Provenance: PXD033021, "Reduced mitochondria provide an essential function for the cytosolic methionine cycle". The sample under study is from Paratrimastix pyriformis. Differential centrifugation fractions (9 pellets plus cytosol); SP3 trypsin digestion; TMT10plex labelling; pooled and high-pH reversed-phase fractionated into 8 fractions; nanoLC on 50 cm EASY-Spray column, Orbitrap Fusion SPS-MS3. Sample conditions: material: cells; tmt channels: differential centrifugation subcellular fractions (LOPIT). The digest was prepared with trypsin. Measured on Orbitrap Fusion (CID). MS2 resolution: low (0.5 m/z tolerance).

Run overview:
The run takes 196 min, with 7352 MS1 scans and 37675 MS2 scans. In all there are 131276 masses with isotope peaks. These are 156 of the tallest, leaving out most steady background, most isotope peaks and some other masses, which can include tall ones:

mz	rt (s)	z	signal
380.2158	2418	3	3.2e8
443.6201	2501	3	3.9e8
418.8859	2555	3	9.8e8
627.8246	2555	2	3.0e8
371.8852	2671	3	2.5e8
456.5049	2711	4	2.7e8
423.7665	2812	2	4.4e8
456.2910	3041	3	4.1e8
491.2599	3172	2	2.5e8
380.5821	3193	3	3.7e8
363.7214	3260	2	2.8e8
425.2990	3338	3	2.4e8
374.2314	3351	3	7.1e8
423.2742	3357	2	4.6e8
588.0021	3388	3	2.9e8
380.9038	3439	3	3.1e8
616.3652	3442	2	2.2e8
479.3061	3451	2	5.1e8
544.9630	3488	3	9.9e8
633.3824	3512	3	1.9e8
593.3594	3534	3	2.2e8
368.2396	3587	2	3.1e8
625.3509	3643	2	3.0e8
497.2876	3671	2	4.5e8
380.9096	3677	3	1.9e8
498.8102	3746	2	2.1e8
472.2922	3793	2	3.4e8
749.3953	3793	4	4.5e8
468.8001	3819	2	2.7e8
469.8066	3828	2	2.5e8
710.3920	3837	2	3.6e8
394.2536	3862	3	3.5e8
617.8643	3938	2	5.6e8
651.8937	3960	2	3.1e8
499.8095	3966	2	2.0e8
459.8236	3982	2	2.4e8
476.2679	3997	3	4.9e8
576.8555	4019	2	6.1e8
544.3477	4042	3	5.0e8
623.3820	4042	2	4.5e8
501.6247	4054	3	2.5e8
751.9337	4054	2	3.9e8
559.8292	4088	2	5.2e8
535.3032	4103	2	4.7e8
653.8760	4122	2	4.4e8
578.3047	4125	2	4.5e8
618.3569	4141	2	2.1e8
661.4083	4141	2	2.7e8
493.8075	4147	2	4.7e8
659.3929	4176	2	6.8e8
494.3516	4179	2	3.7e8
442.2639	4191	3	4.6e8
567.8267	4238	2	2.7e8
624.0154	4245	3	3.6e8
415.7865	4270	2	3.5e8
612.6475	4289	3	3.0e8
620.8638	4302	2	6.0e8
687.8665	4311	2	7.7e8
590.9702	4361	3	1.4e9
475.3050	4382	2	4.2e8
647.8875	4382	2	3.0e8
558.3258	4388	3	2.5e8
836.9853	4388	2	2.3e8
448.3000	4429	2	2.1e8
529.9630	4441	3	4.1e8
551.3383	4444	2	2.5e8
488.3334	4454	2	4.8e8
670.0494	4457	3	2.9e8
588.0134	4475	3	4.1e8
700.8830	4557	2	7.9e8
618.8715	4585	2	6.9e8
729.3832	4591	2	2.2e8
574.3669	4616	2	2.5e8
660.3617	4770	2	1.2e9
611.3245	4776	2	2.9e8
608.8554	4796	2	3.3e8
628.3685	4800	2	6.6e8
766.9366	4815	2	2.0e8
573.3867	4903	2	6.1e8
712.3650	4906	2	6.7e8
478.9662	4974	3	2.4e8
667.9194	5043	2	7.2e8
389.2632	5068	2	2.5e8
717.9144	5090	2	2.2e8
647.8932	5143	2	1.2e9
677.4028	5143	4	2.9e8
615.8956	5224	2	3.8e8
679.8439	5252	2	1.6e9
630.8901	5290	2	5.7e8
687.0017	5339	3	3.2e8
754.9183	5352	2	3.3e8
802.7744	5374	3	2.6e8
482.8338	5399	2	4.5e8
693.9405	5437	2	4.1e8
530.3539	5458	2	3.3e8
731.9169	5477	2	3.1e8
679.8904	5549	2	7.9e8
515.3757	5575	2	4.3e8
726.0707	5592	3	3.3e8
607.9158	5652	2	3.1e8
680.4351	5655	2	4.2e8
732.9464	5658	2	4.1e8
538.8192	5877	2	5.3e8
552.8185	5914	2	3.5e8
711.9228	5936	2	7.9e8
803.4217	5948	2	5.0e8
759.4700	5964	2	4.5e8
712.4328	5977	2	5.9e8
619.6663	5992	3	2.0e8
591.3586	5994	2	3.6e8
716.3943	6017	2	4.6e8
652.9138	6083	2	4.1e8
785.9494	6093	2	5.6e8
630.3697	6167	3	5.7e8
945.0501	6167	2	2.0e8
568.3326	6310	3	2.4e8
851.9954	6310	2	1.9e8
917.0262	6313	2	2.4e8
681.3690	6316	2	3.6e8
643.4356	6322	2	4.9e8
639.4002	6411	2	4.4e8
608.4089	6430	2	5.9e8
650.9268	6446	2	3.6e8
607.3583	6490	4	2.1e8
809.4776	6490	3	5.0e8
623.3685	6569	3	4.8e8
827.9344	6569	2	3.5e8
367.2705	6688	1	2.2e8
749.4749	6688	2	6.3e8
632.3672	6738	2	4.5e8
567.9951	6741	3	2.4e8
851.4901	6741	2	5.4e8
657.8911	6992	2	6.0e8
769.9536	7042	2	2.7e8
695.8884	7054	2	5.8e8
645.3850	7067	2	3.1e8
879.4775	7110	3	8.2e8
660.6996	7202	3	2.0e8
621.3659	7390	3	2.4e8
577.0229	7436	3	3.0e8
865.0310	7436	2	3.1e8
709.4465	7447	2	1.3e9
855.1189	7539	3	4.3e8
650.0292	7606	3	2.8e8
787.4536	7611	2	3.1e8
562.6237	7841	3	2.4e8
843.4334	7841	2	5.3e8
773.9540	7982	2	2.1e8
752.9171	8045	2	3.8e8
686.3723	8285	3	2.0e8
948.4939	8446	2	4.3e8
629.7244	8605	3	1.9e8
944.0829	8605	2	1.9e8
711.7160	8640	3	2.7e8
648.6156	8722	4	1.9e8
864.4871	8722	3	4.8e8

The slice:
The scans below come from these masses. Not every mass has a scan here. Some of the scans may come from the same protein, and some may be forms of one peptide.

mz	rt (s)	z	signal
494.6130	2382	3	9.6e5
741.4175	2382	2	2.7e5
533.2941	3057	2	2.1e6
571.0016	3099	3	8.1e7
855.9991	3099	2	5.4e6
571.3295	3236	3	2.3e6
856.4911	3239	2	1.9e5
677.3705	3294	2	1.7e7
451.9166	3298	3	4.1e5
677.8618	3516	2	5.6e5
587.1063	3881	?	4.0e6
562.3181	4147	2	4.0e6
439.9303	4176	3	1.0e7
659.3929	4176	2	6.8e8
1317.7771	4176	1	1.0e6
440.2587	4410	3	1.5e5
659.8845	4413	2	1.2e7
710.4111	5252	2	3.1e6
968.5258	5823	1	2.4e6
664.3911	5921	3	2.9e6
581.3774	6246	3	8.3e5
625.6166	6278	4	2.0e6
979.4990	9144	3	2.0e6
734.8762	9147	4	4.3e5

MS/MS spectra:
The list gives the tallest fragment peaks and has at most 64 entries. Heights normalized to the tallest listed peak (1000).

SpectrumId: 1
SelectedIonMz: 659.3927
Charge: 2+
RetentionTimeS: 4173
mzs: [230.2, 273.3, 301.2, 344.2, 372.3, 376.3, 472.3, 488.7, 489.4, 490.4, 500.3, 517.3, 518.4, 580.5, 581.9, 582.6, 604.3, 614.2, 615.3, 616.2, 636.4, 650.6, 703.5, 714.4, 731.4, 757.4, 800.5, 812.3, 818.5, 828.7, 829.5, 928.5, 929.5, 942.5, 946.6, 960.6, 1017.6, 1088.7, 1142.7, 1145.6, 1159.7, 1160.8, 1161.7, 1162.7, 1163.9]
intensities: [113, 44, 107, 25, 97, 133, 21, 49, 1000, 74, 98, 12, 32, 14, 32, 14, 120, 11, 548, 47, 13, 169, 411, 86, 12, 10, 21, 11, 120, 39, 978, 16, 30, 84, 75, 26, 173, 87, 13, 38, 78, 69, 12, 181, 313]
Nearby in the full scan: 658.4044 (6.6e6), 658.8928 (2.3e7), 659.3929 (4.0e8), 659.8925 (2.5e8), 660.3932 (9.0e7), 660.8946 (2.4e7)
Assignment: (+229.16)-AAQDVDLK(+229.16) [0.99]
Source protein: Small ribosomal subunit protein eS1 (PAPYR_7899, A0ABQ9YMN6)
What each peak is: 273.3 [a(1)], 301.2 [b(1)], 344.2 [a(2)], 372.3 [b(2)], 376.3 [y(1)], 489.4 [y(2)], 490.4 [y(2) M+1], 500.3 [b(3)], 604.3 [y(3)], 615.3 [b(4)], 616.2 [b(4) M+1], 650.6 [parent-18^2+], 703.5 [y(4)], 714.4 [b(5)], 800.5 [y(5)-18], 818.5 [y(5)], 829.5 [b(6)], 928.5 [y(6)-18], 929.5 [y(6)-17], 942.5 [b(7)], 946.6 [y(6)], 1017.6 [y(7)]

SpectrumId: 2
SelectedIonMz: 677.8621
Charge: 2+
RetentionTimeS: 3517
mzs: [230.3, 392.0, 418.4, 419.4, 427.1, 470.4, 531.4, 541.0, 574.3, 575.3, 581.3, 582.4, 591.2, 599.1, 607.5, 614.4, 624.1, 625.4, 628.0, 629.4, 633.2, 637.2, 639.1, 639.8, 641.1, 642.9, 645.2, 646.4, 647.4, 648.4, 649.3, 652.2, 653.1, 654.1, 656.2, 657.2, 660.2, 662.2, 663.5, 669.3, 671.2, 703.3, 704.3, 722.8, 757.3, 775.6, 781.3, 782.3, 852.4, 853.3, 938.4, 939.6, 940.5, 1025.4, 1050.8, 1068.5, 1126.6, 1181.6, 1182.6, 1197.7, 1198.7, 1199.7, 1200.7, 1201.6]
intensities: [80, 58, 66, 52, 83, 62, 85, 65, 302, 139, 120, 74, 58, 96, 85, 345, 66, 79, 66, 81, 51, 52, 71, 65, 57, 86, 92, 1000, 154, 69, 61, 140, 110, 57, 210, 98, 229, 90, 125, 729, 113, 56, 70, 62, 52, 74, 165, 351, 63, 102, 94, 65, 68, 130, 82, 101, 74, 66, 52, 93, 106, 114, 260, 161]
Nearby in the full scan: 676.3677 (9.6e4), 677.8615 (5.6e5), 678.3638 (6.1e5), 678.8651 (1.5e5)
Assignment: (+229.16)-TSYAQ(+0.98)ASQLR [0.98]
Source protein: Small ribosomal subunit protein eS1 (PAPYR_7899, A0ABQ9YMN6)
What each peak is: 574.3 [y(5)], 575.3 [y(5) M+1], 581.3 [b(3)], 652.2 [b(4)], 703.3 [y(6)], 757.3 [y(7)-17], 781.3 [b(5)], 852.4 [b(6)]

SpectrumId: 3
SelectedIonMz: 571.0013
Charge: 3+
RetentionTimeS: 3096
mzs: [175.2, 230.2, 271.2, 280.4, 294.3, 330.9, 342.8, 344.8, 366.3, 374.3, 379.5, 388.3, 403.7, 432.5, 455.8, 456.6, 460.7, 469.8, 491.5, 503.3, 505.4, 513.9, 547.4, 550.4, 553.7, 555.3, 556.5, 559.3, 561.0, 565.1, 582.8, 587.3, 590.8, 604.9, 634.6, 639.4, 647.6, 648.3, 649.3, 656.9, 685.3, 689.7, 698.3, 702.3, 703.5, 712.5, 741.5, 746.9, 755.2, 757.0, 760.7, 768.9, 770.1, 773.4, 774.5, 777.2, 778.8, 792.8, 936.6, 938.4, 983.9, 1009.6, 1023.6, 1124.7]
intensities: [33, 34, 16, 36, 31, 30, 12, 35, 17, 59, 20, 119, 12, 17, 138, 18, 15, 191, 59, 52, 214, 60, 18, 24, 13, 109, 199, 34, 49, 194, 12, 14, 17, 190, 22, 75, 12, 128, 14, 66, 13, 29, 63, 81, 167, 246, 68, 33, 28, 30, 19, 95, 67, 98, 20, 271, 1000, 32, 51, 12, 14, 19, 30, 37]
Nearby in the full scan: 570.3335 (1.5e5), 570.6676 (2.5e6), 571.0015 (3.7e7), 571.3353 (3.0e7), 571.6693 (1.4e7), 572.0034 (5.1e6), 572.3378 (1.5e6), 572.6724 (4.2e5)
Assignment: (+229.16)-K(+229.16)TSYAQASQLR [0.99]
Source protein: Small ribosomal subunit protein eS1 (PAPYR_7899, A0ABQ9YMN6)
What each peak is: 175.2 [y(1)], 294.3 [b(1)^2+], 344.8 [b(2)^2+], 388.3 [b(3)^2+], 469.8 [b(4)^2+], 503.3 [y(4)], 505.4 [b(5)^2+], 559.3 [a(1)], 565.1 [parent-18^3+], 604.9 [b(7)^2+], 639.4 [b(8)-18^2+], 648.3 [b(8)^2+], 702.3 [y(6)], 703.5 [b(9)-18^2+], 712.5 [b(9)^2+], 768.9 [b(10)^2+], 773.4 [y(7)], 774.5 [y(7) M+1], 936.6 [y(8)], 1023.6 [y(9)], 1124.7 [y(10)]

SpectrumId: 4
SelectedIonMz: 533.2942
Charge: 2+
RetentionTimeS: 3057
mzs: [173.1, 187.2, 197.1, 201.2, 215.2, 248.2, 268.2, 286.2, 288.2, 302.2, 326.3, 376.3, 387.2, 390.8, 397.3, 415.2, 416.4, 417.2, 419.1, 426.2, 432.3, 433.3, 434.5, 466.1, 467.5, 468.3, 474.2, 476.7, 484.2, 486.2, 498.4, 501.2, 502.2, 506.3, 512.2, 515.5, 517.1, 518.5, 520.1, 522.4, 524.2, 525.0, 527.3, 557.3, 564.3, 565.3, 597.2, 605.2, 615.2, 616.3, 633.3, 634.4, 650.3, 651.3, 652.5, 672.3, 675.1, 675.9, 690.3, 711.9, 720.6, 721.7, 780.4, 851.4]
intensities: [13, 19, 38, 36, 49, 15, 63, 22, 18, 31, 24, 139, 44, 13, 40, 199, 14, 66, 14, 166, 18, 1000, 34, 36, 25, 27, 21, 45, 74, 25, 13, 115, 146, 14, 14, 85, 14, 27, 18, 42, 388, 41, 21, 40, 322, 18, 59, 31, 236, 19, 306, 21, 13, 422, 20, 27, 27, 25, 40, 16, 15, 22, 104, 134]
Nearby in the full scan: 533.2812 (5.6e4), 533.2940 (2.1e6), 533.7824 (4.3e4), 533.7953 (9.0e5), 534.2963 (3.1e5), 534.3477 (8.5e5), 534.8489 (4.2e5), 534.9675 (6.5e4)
Assignment: LTAESMGK(+229.16) [0.99]
Source protein: Small ribosomal subunit protein eS1 (PAPYR_7899, A0ABQ9YMN6)
What each peak is: 197.1 [b(2)-18], 215.2 [b(2)], 268.2 [b(3)-18], 286.2 [b(3)], 326.3 [y(4)^2+], 376.3 [y(1)], 387.2 [a(4)], 397.3 [b(4)-18], 415.2 [b(4)], 416.4 [b(4) M+1], 426.2 [y(6)^2+], 433.3 [y(2)], 434.5 [y(2) M+1], 474.2 [a(5)], 484.2 [b(5)-18], 502.2 [b(5)], 524.2 [parent-18^2+], 564.3 [y(3)], 565.3 [y(3) M+1], 605.2 [a(6)], 615.2 [b(6)-18], 616.3 [b(6)-18 M+1], 633.3 [b(6)], 651.3 [y(4)], 672.3 [b(7)-18], 690.3 [b(7)], 780.4 [y(5)], 851.4 [y(6)]

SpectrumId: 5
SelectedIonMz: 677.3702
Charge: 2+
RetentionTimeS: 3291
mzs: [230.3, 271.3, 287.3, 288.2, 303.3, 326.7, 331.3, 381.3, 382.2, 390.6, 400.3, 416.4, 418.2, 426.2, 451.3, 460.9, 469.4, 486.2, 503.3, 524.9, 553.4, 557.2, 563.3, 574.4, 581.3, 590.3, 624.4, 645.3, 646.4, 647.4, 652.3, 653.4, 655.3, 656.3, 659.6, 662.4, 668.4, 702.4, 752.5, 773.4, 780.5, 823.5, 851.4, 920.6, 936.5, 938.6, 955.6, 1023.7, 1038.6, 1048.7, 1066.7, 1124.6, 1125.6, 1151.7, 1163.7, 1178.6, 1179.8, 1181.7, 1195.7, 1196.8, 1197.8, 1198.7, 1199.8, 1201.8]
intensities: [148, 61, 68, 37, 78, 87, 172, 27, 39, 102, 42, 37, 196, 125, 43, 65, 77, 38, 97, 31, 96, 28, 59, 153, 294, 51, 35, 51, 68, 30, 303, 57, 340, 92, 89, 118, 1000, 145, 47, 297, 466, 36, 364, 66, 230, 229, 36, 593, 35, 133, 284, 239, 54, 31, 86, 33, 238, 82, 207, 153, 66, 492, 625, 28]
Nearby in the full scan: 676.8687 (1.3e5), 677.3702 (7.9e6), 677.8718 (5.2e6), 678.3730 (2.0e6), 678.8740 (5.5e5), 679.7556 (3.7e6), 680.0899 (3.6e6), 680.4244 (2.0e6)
Relative to scan 2, this peptide measures about 0.98 Da lighter. Recurring here: that scan's b(3), b(4) and y(5).
Assignment: (+229.16)-TSYAQASQLR [0.99]
Source protein: Small ribosomal subunit protein eS1 (PAPYR_7899, A0ABQ9YMN6)
What each peak is: 271.3 [y(2)-17], 303.3 [a(1)], 331.3 [b(1)], 400.3 [b(2)-18], 416.4 [y(3)], 418.2 [b(2)], 486.2 [y(4)-17], 503.3 [y(4)], 553.4 [a(3)], 563.3 [b(3)-18], 574.4 [y(5)], 581.3 [b(3)], 624.4 [a(4)], 652.3 [b(4)], 653.4 [b(4) M+1], 668.4 [parent-18^2+], 702.4 [y(6)], 752.5 [a(5)], 773.4 [y(7)], 780.5 [b(5)], 823.5 [a(6)], 851.4 [b(6)], 920.6 [b(7)-18], 936.5 [y(8)], 938.6 [b(7)], 1023.7 [y(9)], 1038.6 [a(8)], 1048.7 [b(8)-18], 1066.7 [b(8)], 1151.7 [a(9)], 1179.8 [b(9)]

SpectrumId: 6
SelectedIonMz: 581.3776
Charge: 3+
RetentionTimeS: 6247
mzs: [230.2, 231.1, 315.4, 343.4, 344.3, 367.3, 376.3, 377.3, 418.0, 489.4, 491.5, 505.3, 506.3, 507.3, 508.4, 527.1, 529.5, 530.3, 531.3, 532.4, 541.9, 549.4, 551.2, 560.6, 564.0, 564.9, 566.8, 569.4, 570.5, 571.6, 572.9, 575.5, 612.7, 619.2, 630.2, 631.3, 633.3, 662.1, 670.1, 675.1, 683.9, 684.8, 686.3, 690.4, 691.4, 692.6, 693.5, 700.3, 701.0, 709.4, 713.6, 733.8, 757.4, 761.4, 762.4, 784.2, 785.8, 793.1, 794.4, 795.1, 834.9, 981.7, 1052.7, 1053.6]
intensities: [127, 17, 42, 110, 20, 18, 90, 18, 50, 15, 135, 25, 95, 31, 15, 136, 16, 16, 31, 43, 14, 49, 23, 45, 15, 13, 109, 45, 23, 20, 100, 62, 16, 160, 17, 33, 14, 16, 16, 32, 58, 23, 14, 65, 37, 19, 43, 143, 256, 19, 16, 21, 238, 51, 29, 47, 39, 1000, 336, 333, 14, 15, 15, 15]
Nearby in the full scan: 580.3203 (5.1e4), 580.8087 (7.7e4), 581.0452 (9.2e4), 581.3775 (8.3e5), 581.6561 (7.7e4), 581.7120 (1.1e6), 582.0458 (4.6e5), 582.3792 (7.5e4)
Assignment: (+229.16)-LYAIAFTK(+229.16)K(+229.16) [0.99]
Source protein: Small ribosomal subunit protein eS1 (PAPYR_7899, A0ABQ9YMN6)
What each peak is: 343.4 [b(1)], 376.3 [y(1)], 377.3 [y(1) M+1], 491.5 [y(4)^2+], 505.3 [b(7)^2+], 506.3 [b(2)], 507.3 [b(2) M+1], 527.1 [y(5)^2+], 619.2 [y(7)^2+], 683.9 [b(8)^2+], 690.4 [b(4)], 700.3 [y(8)^2+], 761.4 [b(5)], 762.4 [b(5) M+1]

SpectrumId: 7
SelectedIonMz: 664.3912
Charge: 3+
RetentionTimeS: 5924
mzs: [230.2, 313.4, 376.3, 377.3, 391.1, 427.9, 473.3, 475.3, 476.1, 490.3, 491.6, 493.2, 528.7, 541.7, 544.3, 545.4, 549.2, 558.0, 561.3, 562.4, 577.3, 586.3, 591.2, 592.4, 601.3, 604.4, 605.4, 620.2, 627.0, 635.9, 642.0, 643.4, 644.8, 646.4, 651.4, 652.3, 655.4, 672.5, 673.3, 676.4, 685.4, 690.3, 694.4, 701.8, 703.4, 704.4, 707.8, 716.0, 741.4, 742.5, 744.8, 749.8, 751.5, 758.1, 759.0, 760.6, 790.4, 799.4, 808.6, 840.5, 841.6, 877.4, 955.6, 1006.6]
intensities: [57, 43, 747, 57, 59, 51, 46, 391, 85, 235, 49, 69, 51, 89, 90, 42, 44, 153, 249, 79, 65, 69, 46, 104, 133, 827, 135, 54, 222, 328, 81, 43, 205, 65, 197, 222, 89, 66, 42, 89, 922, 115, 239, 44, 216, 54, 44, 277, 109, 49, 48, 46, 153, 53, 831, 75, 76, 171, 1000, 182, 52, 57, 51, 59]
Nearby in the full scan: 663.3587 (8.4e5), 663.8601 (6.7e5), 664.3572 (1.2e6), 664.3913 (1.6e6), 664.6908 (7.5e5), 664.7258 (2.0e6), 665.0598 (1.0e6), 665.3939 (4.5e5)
Assignment: K(+229.16)WQSLIESSVEVK(+229.16) [0.75]; (+229.16)-KWQSLIESSVEVK(+229.16) [0.20]
Too few site-determining ions to place the modification firmly.
Source protein: Small ribosomal subunit protein eS1 (PAPYR_7899, A0ABQ9YMN6)
What each peak is (first sequence): 376.3 [y(1)], 377.3 [y(1) M+1], 475.3 [y(2)], 476.1 [y(2) M+1], 544.3 [b(2)], 545.4 [b(2) M+1], 558.0 [b(7)^2+], 586.3 [y(3)-18], 592.4 [b(8)-18^2+], 601.3 [b(8)^2+], 604.4 [y(3)], 605.4 [y(3) M+1], 635.9 [b(9)-18^2+], 644.8 [b(9)^2+], 651.4 [y(10)-18^2+], 655.4 [b(3)-17], 672.5 [b(3)], 685.4 [b(10)-18^2+ or y(4)-18], 694.4 [b(10)^2+], 703.4 [y(4)], 704.4 [y(4) M+1], 741.4 [b(4)-18], 742.5 [b(4)-18 M+1], 759.0 [b(11)^2+], 790.4 [y(5)], 799.4 [b(12)-18^2+], 808.6 [b(12)^2+], 877.4 [y(6)], 1006.6 [y(7)]

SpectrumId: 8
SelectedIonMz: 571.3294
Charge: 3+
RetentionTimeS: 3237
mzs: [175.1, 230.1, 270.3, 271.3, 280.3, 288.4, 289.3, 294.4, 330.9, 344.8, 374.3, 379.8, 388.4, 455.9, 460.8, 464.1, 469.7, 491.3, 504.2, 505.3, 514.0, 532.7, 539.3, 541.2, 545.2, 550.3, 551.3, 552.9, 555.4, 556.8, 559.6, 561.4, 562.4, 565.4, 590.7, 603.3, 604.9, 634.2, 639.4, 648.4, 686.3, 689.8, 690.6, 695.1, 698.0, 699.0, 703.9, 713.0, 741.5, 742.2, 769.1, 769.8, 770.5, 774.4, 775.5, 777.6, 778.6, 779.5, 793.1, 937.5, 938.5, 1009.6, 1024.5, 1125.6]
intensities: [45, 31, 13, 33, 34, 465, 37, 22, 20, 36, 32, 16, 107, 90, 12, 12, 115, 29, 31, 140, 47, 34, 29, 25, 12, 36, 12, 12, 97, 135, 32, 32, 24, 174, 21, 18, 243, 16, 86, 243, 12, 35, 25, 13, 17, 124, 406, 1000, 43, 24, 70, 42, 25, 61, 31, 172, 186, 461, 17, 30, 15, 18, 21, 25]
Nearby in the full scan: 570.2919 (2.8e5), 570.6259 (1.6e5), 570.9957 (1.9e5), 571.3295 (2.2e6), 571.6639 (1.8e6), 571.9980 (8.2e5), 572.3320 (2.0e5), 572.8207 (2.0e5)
Compared with scan 3, this peptide measures about 0.98 Da heavier. Recurring here: scan 3's b(1)^2+, b(2)^2+, b(3)^2+, b(5)^2+, b(7)^2+, b(8)^2+, b(9)^2+ and y(1).
Assignment: (+229.16)-K(+229.16)TSYAQASQ(+0.98)LR [0.99]
Source protein: Small ribosomal subunit protein eS1 (PAPYR_7899, A0ABQ9YMN6)
What each peak is: 175.1 [y(1)], 271.3 [y(2)-17], 288.4 [y(5)^2+ or y(2)], 294.4 [b(1)^2+], 344.8 [b(2)^2+], 388.4 [b(3)^2+], 469.7 [y(8)^2+ or b(4)^2+], 504.2 [y(4)], 505.3 [b(5)^2+], 565.4 [parent-18^3+], 604.9 [b(7)^2+], 639.4 [b(8)-18^2+], 648.4 [b(8)^2+], 703.9 [b(9)-18^2+], 713.0 [b(9)^2+], 774.4 [y(7)], 937.5 [y(8)], 1009.6 [b(5)], 1024.5 [y(9)], 1125.6 [y(10)]

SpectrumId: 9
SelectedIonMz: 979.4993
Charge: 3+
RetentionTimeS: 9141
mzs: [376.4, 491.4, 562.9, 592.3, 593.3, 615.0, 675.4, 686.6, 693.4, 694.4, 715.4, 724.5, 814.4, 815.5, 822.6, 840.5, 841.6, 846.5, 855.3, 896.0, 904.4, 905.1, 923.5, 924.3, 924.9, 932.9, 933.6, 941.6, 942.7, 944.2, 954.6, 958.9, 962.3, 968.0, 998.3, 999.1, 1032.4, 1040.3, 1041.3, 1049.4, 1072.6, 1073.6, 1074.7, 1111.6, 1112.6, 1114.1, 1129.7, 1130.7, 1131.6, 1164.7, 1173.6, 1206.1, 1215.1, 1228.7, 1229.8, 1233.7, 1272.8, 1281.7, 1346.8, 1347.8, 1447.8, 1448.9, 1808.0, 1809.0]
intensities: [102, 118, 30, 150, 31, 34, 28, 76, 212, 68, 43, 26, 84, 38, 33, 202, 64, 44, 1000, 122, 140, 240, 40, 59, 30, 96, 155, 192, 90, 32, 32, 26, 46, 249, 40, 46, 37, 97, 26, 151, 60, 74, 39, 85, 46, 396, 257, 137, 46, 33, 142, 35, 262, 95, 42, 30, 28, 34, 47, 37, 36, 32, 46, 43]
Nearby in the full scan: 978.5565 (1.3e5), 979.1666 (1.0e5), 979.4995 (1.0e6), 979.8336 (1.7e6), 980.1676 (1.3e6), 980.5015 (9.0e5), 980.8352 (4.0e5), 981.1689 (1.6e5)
Assignment: (+229.16)-IEDVQGTTC(+57.02)LTNFVGMTFTTDK(+229.16) [0.99]
Source protein: Small ribosomal subunit protein eS1 (PAPYR_7899, A0ABQ9YMN6)
What each peak is: 376.4 [y(1)], 491.4 [y(2)], 592.3 [y(3)], 593.3 [y(3) M+1], 615.0 [y(9)^2+], 675.4 [y(4)-18], 686.6 [b(4)], 693.4 [y(4)], 694.4 [y(4) M+1], 715.4 [b(11)-18^2+], 724.5 [b(11)^2+], 814.4 [b(5)], 815.5 [b(5) M+1], 822.6 [y(5)-18], 840.5 [y(5)], 841.6 [y(5) M+1], 855.3 [b(13)^2+], 904.4 [b(14)^2+], 932.9 [y(14)^2+ or b(15)^2+], 941.6 [y(6)], 942.7 [y(6) M+1], 954.6 [b(7)-18], 1040.3 [b(17)-18^2+], 1049.4 [b(17)^2+], 1072.6 [y(7)], 1073.6 [b(8)], 1074.7 [b(8) M+1], 1111.6 [y(8)-18], 1129.7 [y(8)], 1130.7 [y(8) M+1], 1228.7 [y(9)], 1229.8 [y(9) M+1], 1233.7 [b(9)], 1346.8 [b(10)], 1347.8 [b(10) M+1], 1447.8 [b(11)], 1448.9 [b(11) M+1], 1808.0 [b(14)], 1809.0 [b(14) M+1]

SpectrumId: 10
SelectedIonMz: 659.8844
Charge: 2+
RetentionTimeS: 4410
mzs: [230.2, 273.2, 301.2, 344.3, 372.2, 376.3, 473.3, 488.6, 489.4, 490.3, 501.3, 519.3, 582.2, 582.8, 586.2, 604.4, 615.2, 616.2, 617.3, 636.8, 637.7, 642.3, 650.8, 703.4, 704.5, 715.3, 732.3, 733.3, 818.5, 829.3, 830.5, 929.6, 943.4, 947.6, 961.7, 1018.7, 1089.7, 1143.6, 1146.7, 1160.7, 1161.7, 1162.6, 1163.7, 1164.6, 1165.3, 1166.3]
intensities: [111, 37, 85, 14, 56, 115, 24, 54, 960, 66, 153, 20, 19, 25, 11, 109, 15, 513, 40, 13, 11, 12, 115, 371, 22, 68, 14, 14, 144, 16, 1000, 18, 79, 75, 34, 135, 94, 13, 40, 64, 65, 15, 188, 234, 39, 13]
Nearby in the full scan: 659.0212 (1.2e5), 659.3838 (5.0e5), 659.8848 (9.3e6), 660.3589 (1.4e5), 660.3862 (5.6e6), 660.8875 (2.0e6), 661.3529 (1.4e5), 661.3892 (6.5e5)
Compared with scan 1, the neutral mass is about 0.98 Da heavier. Shared peaks include scan 1's b(1), b(2), y(1), y(2), y(3), y(4) and y(5).
Assignment: (+229.16)-AAQ(+0.98)DVDLK(+229.16) [0.99]
Source protein: Small ribosomal subunit protein eS1 (PAPYR_7899, A0ABQ9YMN6)
What each peak is: 273.2 [a(1)], 301.2 [b(1)], 344.3 [a(2)], 372.2 [b(2)], 376.3 [y(1)], 473.3 [a(3)], 489.4 [y(2)], 490.3 [y(2) M+1], 501.3 [b(3)], 604.4 [y(3)], 616.2 [b(4)], 617.3 [b(4) M+1], 650.8 [parent-18^2+], 703.4 [y(4)], 704.5 [y(4) M+1], 715.3 [b(5)], 818.5 [y(5)], 830.5 [b(6)], 943.4 [b(7)], 947.6 [y(6)], 1018.7 [y(7)]

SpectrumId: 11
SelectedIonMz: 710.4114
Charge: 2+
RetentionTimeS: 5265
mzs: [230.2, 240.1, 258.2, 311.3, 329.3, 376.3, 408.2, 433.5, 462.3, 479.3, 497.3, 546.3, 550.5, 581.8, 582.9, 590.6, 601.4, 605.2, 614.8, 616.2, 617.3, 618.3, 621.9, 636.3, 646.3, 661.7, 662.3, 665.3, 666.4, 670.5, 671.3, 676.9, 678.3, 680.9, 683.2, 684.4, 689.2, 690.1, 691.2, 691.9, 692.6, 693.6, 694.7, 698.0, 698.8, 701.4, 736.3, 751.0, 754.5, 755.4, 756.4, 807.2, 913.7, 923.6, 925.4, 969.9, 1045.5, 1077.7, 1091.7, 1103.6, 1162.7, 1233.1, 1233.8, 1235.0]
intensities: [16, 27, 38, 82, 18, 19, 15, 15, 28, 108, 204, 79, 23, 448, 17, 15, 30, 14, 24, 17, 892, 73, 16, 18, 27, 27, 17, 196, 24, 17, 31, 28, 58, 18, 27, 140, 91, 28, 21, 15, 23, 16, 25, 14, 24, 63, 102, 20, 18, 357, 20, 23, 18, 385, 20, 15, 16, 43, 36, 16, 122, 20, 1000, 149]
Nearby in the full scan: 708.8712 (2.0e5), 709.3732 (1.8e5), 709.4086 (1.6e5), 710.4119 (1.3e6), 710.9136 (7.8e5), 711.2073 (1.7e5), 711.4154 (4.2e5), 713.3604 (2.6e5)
Assignment: (+229.16)-VAAAAAAPAPAAAPA [0.99]
Source protein: Small ribosomal subunit protein eS1 (PAPYR_7899, A0ABQ9YMN6)
What each peak is: 240.1 [y(3)-18], 258.2 [y(3)], 311.3 [y(4)-18], 479.3 [y(6)-18], 497.3 [y(6)], 665.3 [y(8)], 684.4 [b(6)], 701.4 [parent-18^2+], 736.3 [y(9)], 755.4 [b(7)], 756.4 [b(7) M+1], 923.6 [b(9)], 1162.7 [b(12)], 1233.8 [b(13)], 1235.0 [b(13) M+1]

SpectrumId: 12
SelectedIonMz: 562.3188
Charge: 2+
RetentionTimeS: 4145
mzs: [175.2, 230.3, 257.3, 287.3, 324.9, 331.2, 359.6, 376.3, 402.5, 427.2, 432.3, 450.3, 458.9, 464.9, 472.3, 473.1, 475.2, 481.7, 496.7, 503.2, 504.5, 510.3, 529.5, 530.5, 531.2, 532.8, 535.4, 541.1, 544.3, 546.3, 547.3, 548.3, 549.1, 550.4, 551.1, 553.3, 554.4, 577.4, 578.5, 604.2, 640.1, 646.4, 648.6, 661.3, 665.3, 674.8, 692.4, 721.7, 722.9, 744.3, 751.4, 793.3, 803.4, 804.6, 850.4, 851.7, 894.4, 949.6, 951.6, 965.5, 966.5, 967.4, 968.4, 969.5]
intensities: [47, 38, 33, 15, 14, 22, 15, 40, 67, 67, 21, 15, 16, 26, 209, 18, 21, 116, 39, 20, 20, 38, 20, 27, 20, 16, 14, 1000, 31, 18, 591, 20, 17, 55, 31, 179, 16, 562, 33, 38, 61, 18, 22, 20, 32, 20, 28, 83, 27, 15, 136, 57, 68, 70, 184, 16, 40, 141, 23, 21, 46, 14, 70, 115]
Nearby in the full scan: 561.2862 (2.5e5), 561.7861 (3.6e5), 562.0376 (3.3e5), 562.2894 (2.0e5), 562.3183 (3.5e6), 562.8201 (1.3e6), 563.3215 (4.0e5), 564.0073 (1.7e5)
Assignment: (+229.16)-TTDGFVVR [0.99]
Source protein: Small ribosomal subunit protein eS1 (PAPYR_7899, A0ABQ9YMN6)
What each peak is: 175.2 [y(1)], 257.3 [y(2)-17], 331.2 [b(1)], 432.3 [b(2)], 503.2 [y(4)-17], 547.3 [b(3)], 548.3 [b(3) M+1], 553.3 [parent-18^2+], 577.4 [y(5)], 578.5 [y(5) M+1], 692.4 [y(6)], 751.4 [b(5)], 793.3 [y(7)], 850.4 [b(6)], 949.6 [b(7)]

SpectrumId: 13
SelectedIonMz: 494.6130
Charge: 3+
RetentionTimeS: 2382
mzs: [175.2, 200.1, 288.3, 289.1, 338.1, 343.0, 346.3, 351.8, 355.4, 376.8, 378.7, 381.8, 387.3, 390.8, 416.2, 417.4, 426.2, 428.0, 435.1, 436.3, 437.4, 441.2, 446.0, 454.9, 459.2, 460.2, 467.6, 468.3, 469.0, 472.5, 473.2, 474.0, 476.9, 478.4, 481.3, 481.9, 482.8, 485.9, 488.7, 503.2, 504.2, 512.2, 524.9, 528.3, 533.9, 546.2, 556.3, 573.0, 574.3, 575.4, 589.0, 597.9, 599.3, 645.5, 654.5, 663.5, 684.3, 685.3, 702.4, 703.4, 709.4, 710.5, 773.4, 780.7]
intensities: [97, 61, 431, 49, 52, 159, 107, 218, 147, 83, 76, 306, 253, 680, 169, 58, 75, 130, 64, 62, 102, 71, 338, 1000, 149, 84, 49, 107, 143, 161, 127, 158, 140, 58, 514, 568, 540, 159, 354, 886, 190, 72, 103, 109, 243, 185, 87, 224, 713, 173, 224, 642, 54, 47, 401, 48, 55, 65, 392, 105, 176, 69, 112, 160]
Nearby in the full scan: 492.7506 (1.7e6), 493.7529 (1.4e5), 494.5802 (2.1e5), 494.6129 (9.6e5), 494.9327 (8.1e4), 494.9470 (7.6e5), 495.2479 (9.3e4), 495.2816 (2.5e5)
Against scan 3, the neutral mass is about 229.16 Da lighter. The peaks in common include scan 3's y(1), y(4), y(6) and y(7). Moved by the same mass, divided by the ion's charge: that scan's b(4)^2+ to 355.4, b(5)^2+ to 390.8, b(8)^2+ to 533.9, b(9)^2+ to 597.9, b(10)^2+ to 654.5.
Assignment: K(+229.16)TSYAQASQLR [0.85]; (+229.16)-KTSYAQASQLR [0.10]
Too few site-determining ions to place the modification firmly.
Source protein: Small ribosomal subunit protein eS1 (PAPYR_7899, A0ABQ9YMN6)
What each peak is (first sequence): 175.2 [y(1)], 351.8 [y(6)^2+], 355.4 [b(4)^2+], 381.8 [b(5)-18^2+], 387.3 [y(7)^2+], 390.8 [b(5)^2+], 416.2 [y(3)], 417.4 [y(3) M+1], 441.2 [b(2)-18], 454.9 [b(6)^2+], 469.0 [y(8)^2+], 481.3 [b(7)-18^2+], 488.7 [parent-18^3+], 503.2 [y(4)], 504.2 [y(4) M+1], 512.2 [y(9)^2+], 524.9 [b(8)-18^2+], 528.3 [b(3)-18], 533.9 [b(8)^2+], 546.2 [b(3)], 574.3 [y(5)], 575.4 [y(5) M+1], 589.0 [b(9)-18^2+], 597.9 [b(9)^2+], 645.5 [b(10)-18^2+], 654.5 [b(10)^2+], 684.3 [y(6)-18], 685.3 [y(6)-17], 702.4 [y(6)], 703.4 [y(6) M+1], 709.4 [b(4)], 710.5 [b(4) M+1], 773.4 [y(7)]

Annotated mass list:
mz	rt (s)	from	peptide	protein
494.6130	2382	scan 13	K(+229.16)TSYAQASQLR (site uncertain)	Small ribosomal subunit protein eS1 (A0ABQ9YMN6)
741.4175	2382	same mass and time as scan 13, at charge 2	K(+229.16)TSYAQASQLR (site uncertain)	Small ribosomal subunit protein eS1 (A0ABQ9YMN6)
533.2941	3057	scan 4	LTAESMGK(+229.16)	Small ribosomal subunit protein eS1 (A0ABQ9YMN6)
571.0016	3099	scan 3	(+229.16)-K(+229.16)TSYAQASQLR	Small ribosomal subunit protein eS1 (A0ABQ9YMN6)
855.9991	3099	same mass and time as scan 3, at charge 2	(+229.16)-K(+229.16)TSYAQASQLR	Small ribosomal subunit protein eS1 (A0ABQ9YMN6)
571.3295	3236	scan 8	(+229.16)-K(+229.16)TSYAQASQ(+0.98)LR	Small ribosomal subunit protein eS1 (A0ABQ9YMN6)
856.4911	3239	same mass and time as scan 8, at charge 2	(+229.16)-K(+229.16)TSYAQASQ(+0.98)LR	Small ribosomal subunit protein eS1 (A0ABQ9YMN6)
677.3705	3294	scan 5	(+229.16)-TSYAQASQLR	Small ribosomal subunit protein eS1 (A0ABQ9YMN6)
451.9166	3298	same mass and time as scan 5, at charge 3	(+229.16)-TSYAQASQLR	Small ribosomal subunit protein eS1 (A0ABQ9YMN6)
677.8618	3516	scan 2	(+229.16)-TSYAQ(+0.98)ASQLR	Small ribosomal subunit protein eS1 (A0ABQ9YMN6)
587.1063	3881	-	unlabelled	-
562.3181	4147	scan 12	(+229.16)-TTDGFVVR	Small ribosomal subunit protein eS1 (A0ABQ9YMN6)
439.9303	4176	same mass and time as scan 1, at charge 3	(+229.16)-AAQDVDLK(+229.16)	Small ribosomal subunit protein eS1 (A0ABQ9YMN6)
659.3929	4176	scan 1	(+229.16)-AAQDVDLK(+229.16)	Small ribosomal subunit protein eS1 (A0ABQ9YMN6)
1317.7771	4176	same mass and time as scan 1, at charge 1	(+229.16)-AAQDVDLK(+229.16)	Small ribosomal subunit protein eS1 (A0ABQ9YMN6)
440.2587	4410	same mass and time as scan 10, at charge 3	(+229.16)-AAQ(+0.98)DVDLK(+229.16)	Small ribosomal subunit protein eS1 (A0ABQ9YMN6)
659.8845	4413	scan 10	(+229.16)-AAQ(+0.98)DVDLK(+229.16)	Small ribosomal subunit protein eS1 (A0ABQ9YMN6)
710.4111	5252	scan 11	(+229.16)-VAAAAAAPAPAAAPA	Small ribosomal subunit protein eS1 (A0ABQ9YMN6)
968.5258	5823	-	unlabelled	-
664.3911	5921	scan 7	K(+229.16)WQSLIESSVEVK(+229.16) (site uncertain)	Small ribosomal subunit protein eS1 (A0ABQ9YMN6)
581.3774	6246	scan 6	(+229.16)-LYAIAFTK(+229.16)K(+229.16)	Small ribosomal subunit protein eS1 (A0ABQ9YMN6)
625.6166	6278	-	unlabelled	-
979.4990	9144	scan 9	(+229.16)-IEDVQGTTC(+57.02)LTNFVGMTFTTDK(+229.16)	Small ribosomal subunit protein eS1 (A0ABQ9YMN6)
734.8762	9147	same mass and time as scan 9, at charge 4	(+229.16)-IEDVQGTTC(+57.02)LTNFVGMTFTTDK(+229.16)	Small ribosomal subunit protein eS1 (A0ABQ9YMN6)

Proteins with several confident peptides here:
- Scans 1, 2, 3, 4, 5, 6, 7, 8, 9, 10, 11, 12 and 13: 9 peptides of Small ribosomal subunit protein eS1 (PAPYR_7899, A0ABQ9YMN6). These scans cover residues 89-110, 117-146, 153-163, 176-183, 189-196 and 245-259 of its 265 residues.